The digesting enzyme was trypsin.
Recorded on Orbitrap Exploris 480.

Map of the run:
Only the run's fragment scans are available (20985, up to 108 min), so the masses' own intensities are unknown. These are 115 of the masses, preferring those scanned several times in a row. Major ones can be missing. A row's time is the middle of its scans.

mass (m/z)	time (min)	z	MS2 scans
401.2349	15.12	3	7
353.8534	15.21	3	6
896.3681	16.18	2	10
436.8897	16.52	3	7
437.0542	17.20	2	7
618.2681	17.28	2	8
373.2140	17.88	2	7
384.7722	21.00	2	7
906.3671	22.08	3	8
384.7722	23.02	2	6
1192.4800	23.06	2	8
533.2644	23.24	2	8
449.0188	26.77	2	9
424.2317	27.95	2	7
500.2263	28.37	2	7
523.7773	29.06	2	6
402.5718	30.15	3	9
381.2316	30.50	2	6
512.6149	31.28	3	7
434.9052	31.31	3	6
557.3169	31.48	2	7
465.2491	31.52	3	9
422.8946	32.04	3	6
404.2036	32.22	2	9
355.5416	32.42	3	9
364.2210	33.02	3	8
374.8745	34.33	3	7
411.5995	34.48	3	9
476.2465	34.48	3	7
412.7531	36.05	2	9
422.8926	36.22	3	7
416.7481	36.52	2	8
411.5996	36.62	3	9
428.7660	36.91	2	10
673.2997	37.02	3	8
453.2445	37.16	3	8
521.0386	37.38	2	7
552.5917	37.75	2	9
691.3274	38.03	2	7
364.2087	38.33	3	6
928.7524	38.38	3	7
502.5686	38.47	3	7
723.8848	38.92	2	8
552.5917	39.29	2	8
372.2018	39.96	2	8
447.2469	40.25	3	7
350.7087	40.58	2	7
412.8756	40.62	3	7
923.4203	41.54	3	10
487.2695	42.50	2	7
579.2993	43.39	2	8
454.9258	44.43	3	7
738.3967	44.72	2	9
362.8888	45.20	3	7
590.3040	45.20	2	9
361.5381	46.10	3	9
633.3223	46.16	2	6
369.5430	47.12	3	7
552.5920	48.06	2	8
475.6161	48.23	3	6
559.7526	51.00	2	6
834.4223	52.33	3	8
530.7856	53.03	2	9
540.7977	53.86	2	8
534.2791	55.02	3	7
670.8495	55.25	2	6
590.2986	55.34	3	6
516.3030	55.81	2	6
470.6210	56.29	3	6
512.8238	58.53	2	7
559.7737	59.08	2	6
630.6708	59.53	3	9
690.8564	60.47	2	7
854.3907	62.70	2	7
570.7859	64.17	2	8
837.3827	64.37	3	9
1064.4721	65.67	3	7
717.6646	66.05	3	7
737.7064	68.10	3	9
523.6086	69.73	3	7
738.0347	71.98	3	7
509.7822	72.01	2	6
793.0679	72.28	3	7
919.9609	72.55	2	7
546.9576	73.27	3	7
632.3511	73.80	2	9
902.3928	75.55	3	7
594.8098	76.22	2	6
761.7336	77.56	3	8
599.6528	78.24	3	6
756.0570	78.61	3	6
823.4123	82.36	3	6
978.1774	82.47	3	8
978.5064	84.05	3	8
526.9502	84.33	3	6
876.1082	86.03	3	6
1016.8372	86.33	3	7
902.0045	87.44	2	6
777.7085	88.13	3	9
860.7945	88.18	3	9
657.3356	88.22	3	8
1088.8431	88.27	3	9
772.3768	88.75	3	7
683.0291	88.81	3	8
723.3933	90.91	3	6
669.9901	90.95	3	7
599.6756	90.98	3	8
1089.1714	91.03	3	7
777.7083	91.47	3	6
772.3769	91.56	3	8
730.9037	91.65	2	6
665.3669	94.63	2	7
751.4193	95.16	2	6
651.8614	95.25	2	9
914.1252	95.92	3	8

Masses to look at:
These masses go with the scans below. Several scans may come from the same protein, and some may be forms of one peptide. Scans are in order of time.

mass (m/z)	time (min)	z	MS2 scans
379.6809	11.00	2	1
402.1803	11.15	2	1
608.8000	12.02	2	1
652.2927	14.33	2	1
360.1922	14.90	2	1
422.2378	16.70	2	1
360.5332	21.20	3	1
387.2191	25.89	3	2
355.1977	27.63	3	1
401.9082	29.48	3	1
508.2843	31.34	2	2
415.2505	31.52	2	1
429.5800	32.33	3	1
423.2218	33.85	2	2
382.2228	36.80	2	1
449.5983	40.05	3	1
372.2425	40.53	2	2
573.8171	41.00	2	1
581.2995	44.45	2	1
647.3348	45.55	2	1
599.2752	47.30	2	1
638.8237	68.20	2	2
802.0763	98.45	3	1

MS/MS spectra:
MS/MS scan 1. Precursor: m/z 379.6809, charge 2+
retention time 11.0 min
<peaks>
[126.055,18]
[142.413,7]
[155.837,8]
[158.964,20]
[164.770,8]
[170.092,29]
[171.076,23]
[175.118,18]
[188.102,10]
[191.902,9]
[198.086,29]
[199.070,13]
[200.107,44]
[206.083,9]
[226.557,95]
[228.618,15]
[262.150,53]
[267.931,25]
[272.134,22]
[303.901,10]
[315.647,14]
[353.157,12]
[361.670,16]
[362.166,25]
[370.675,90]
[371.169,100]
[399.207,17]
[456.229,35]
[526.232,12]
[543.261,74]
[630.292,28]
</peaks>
Matched peaks: none made
Top candidate: unidentified

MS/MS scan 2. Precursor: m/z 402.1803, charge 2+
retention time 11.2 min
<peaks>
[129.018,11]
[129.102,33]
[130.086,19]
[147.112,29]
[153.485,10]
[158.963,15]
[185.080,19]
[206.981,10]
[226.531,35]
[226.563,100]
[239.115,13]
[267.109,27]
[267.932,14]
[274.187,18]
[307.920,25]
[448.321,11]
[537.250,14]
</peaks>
Matched peaks:
m/z 129.10: y1-H2O
m/z 147.11: y1
m/z 267.11: b2
m/z 130.09: y1-NH3
m/z 537.25: y5
m/z 239.12: a2
Top candidate: HESSSEK, likely

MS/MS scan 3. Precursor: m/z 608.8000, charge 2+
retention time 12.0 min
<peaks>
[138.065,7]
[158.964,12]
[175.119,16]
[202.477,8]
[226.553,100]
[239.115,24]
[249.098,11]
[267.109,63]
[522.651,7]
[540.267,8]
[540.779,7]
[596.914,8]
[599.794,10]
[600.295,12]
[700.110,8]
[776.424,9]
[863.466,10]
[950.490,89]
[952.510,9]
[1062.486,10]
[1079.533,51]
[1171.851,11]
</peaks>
Matched peaks:
m/z 950.49: y8
m/z 267.11: b2
m/z 1079.53: y9
m/z 239.12: a2
m/z 175.12: y1
m/z 600.30: precursor-NH3²⁺
m/z 249.10: b2-H2O
m/z 599.79: precursor-H2O²⁺
m/z 863.47: y7
m/z 776.42: y6
m/z 540.27: y9²⁺
Top candidate: HESSSEKKER, confident

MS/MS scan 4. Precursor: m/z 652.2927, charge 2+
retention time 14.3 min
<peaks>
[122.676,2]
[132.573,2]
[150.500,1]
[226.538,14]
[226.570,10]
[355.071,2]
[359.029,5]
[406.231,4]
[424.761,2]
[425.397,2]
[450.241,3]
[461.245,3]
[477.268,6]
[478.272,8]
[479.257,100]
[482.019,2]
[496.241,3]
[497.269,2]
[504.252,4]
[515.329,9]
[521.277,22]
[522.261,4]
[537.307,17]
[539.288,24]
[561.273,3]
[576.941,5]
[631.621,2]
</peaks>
Matched peaks:
m/z 504.25: y6
m/z 561.27: y7
Top candidate: EGGGGQAWGTGGGGR, possible

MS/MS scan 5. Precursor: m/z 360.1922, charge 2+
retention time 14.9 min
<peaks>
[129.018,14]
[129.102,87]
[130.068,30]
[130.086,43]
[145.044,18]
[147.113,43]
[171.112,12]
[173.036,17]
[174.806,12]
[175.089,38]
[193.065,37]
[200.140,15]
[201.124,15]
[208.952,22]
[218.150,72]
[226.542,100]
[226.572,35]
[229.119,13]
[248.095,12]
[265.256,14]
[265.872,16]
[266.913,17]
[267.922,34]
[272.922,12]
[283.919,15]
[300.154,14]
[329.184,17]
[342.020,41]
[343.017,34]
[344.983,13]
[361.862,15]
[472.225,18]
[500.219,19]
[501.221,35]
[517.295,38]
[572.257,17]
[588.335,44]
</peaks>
Matched peaks:
m/z 129.10: y1-H2O
m/z 218.15: y2
m/z 130.09: y1-NH3
m/z 147.11: y1
m/z 501.22: b5
m/z 572.26: b6
m/z 329.18: b3
m/z 200.14: b2
m/z 201.12: y2-NH3
Top candidate: KAEGDAK with an M+1 precursor, probable

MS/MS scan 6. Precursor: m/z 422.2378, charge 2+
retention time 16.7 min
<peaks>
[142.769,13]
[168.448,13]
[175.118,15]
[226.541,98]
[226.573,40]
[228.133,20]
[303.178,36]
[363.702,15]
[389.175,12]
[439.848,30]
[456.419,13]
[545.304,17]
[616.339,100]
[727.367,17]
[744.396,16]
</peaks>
Matched peaks:
m/z 616.34: y5
m/z 303.18: y2
m/z 228.13: b2
m/z 545.30: y4
m/z 727.37: y6-NH3
m/z 744.40: y6
m/z 175.12: y1
Top candidate: VQALEQR, probable

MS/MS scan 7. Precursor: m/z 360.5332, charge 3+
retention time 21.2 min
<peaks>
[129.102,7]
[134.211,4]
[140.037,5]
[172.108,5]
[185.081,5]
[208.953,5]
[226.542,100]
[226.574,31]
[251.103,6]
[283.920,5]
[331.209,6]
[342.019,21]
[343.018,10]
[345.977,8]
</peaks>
Matched peaks: none made
Top candidate: unassigned

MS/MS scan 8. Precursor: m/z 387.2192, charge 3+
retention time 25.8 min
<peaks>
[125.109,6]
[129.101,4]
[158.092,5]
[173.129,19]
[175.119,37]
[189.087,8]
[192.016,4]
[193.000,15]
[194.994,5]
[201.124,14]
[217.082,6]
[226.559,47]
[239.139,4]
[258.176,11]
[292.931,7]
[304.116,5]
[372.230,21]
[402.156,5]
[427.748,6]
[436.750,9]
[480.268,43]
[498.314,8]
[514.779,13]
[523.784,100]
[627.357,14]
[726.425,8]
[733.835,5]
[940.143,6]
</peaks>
Matched peaks:
m/z 523.78: y9²⁺
m/z 480.27: y8²⁺
m/z 175.12: y1
m/z 372.23: y6²⁺
m/z 173.13: a2
m/z 201.12: b2
m/z 627.36: y5-NH3
m/z 514.78: y9-H2O²⁺
m/z 258.18: y4²⁺
m/z 436.75: y7²⁺
m/z 498.31: y4-NH3
m/z 726.43: y6-NH3
m/z 189.09: int. SE-CO
m/z 217.08: int. SE
m/z 427.75: y7-H2O²⁺
m/z 304.12: int. SSE
m/z 158.09: y1-NH3
Top candidate: LSSEVEALRR, confident

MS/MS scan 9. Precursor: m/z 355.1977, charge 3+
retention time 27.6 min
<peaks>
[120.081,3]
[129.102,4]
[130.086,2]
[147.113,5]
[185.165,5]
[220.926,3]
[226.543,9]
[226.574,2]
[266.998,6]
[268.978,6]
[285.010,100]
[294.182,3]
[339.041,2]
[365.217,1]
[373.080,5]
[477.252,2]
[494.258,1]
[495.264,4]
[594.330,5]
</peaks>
Matched peaks:
m/z 147.11: y1
m/z 129.10: y1-H2O
m/z 120.08: Imm-F
m/z 294.18: y2
m/z 130.09: y1-NH3
m/z 494.26: y4
m/z 365.22: y3
Top candidate: KSPEKEAFK, probable

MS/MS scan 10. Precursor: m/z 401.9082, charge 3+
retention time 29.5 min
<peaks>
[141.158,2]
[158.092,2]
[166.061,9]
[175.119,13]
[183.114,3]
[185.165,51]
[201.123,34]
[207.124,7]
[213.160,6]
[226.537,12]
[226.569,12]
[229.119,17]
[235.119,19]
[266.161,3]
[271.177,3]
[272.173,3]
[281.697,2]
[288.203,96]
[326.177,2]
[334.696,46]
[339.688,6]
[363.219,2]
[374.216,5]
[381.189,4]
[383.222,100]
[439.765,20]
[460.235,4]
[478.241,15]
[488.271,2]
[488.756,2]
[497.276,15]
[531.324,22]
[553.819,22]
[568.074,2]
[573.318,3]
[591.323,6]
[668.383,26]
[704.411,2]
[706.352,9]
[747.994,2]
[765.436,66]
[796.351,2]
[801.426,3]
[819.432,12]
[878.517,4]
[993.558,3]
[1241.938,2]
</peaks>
Matched peaks:
m/z 383.22: b4-H2O
m/z 288.20: y2
m/z 201.12: b2
m/z 175.12: y1
m/z 183.11: b2-H2O
m/z 271.18: y2-NH3
m/z 488.27: b5
m/z 158.09: y1-NH3
Top candidate: SITVSALPFLR, probable
Looks chimeric with: VLDLPHKDLR (3+), giving b2 213.16, y4 531.32, y5 668.38, y6 765.44, y7 878.52

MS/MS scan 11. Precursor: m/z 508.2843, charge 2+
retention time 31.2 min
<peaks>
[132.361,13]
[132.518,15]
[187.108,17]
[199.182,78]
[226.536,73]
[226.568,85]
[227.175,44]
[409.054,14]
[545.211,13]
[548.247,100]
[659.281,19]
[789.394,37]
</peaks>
Matched peaks:
m/z 548.25: y5
m/z 199.18: a2
m/z 227.18: b2
m/z 789.39: y7
m/z 659.28: y6-NH3
Top candidate: IILQPC(+57.02)GSK, likely

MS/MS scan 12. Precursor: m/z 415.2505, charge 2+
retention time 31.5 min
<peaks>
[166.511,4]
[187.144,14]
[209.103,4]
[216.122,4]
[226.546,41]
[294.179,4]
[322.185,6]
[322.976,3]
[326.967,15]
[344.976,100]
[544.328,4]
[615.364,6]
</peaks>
Matched peaks:
m/z 187.14: a2
m/z 615.36: y5
m/z 294.18: y2
Top candidate: TLHAIFK, possible

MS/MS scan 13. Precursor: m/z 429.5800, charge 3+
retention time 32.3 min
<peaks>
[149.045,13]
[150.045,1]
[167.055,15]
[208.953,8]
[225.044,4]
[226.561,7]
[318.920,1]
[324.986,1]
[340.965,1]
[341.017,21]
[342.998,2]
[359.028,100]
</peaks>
Matched peaks: none made
Top candidate: KKQQLSIGPC(+57.02)K, possible

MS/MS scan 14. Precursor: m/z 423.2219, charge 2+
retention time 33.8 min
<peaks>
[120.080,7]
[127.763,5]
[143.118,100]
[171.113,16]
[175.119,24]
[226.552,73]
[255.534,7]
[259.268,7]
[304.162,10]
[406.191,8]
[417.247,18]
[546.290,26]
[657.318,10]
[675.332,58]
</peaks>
Matched peaks:
m/z 143.12: a2
m/z 675.33: y5
m/z 546.29: y4
m/z 175.12: y1
m/z 417.25: y3
m/z 171.11: b2
m/z 657.32: y5-H2O
m/z 304.16: y2
Top candidate: GLEELER, probable

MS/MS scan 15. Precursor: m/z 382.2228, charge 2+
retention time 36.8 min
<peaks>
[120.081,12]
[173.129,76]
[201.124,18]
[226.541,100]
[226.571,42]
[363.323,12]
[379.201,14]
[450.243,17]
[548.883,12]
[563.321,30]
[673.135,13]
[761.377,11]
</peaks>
Matched peaks:
m/z 173.13: a2
m/z 563.32: y5
m/z 201.12: b2
m/z 450.24: y4
m/z 379.20: y3
Top candidate: SLLATMK, likely

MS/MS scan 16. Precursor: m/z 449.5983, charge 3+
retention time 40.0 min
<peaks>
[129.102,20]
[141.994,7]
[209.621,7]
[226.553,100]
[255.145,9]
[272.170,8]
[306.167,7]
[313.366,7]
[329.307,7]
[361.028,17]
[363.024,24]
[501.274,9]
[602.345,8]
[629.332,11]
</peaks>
Matched peaks:
m/z 629.33: y5
m/z 501.27: y4
m/z 255.15: y2-NH3
m/z 272.17: y2
m/z 306.17: y5-H2O²⁺
Top candidate: LKYSILQQTPR, probable

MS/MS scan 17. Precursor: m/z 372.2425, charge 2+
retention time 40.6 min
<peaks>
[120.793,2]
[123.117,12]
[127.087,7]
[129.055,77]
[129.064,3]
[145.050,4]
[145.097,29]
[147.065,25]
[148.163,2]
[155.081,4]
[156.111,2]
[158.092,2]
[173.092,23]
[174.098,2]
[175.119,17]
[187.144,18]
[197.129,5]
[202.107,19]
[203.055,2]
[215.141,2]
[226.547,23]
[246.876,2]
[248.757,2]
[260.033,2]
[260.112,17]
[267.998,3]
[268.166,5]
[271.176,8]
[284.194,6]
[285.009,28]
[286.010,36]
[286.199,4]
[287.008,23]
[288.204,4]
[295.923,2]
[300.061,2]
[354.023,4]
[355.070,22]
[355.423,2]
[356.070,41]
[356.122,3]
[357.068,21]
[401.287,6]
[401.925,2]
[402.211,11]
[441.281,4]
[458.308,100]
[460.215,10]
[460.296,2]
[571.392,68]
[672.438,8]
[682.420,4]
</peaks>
Matched peaks:
m/z 458.31: y4
m/z 571.39: y5
m/z 145.10: a2
m/z 173.09: b2
m/z 175.12: y1
m/z 672.44: y6
m/z 271.18: y2-NH3
m/z 401.29: y3
m/z 268.17: b3-H2O
m/z 441.28: y4-NH3
m/z 288.20: y2
m/z 155.08: b2-H2O
m/z 286.20: y5²⁺
m/z 158.09: y1-NH3
Top candidate: ATIGLIR, confident

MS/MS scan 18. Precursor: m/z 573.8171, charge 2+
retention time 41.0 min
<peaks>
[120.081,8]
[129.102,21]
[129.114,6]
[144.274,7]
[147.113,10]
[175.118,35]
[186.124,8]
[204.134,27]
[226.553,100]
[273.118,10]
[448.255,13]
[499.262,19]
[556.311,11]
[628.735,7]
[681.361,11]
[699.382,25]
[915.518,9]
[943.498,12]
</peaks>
Matched peaks:
m/z 204.13: y2
m/z 699.38: y7
m/z 129.10: y1-H2O
m/z 499.26: y5
m/z 448.26: b4
m/z 943.50: b9
m/z 681.36: y7-H2O
m/z 147.11: y1
m/z 186.12: b2
Top candidate: KGVYLSHTGGK, probable; alternatively RINDLSPFGK, unlikely

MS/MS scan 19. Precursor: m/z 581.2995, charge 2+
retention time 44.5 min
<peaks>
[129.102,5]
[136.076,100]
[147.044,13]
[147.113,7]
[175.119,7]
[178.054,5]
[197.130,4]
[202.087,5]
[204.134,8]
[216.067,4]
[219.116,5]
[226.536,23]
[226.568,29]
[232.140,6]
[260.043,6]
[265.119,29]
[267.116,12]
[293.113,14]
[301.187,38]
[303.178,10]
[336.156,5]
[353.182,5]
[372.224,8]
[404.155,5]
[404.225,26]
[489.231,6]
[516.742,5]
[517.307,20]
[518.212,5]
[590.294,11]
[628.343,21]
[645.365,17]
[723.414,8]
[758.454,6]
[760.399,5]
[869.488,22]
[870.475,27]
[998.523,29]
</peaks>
Matched peaks: none made
Top candidate: none found

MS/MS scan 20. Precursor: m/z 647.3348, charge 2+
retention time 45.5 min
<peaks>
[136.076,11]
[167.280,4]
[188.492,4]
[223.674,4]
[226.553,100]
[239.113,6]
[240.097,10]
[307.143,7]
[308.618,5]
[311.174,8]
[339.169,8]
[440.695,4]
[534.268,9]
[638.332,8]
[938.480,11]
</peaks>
Matched peaks:
m/z 136.08: Imm-Y
m/z 938.48: y8
m/z 240.10: b2-NH3
m/z 534.27: y5
m/z 638.33: precursor-H2O²⁺
m/z 339.17: b3-NH3
m/z 307.14: y2
m/z 239.11: b2-H2O
Top candidate: QQVYQLGGIC(+57.02)K, probable

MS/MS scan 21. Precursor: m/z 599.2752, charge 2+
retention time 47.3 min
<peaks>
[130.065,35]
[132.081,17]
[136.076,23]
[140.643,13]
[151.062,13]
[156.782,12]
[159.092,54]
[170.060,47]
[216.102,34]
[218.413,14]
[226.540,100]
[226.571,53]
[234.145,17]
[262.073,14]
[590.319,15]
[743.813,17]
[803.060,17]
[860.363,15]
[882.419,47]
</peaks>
Matched peaks:
m/z 159.09: Imm-W
m/z 882.42: y7
m/z 136.08: Imm-Y
m/z 234.15: y2
m/z 590.32: y5
Top candidate: WEYENELSK, probable

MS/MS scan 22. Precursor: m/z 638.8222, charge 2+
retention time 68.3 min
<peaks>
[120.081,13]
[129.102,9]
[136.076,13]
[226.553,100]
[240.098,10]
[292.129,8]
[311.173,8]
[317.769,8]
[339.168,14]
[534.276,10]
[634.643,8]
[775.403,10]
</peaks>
Matched peaks:
m/z 339.17: b3
m/z 136.08: Imm-Y
m/z 240.10: b2
m/z 534.28: y5
m/z 775.40: y7
m/z 129.10: y1-H2O
m/z 311.17: a3
Top candidate: (-17.03)-QQVYQLGGIC(+57.02)K, probable

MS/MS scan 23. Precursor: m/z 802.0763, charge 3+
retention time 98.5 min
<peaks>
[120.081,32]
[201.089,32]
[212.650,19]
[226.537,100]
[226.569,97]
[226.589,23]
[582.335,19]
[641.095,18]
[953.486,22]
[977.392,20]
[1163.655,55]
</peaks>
Matched peaks:
m/z 1163.66: y11
m/z 120.08: Imm-F
m/z 201.09: b2
m/z 582.34: y11²⁺
Top candidate: AEAC(+57.02)FSLPFFAPLGLQGSINHK, possible

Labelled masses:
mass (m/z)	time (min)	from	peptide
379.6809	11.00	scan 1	unassigned
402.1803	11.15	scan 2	HESSSEK (uncertain)
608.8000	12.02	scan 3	HESSSEKKER
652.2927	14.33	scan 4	EGGGGQAWGTGGGGR (uncertain)
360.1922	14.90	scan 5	KAEGDAK with an M+1 precursor
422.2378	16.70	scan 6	VQALEQR
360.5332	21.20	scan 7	unassigned
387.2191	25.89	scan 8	LSSEVEALRR
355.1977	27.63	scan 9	KSPEKEAFK
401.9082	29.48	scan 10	SITVSALPFLR
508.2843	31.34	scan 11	IILQPC(+57.02)GSK (uncertain)
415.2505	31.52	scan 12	TLHAIFK (uncertain)
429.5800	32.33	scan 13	KKQQLSIGPC(+57.02)K (uncertain)
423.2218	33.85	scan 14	GLEELER
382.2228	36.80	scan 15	SLLATMK (uncertain)
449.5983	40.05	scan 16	LKYSILQQTPR
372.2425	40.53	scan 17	ATIGLIR
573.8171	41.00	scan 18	KGVYLSHTGGK
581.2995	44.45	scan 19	unassigned
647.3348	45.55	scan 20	QQVYQLGGIC(+57.02)K
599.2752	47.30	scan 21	WEYENELSK
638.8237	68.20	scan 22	(-17.03)-QQVYQLGGIC(+57.02)K
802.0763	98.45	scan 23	AEAC(+57.02)FSLPFFAPLGLQGSINHK (uncertain)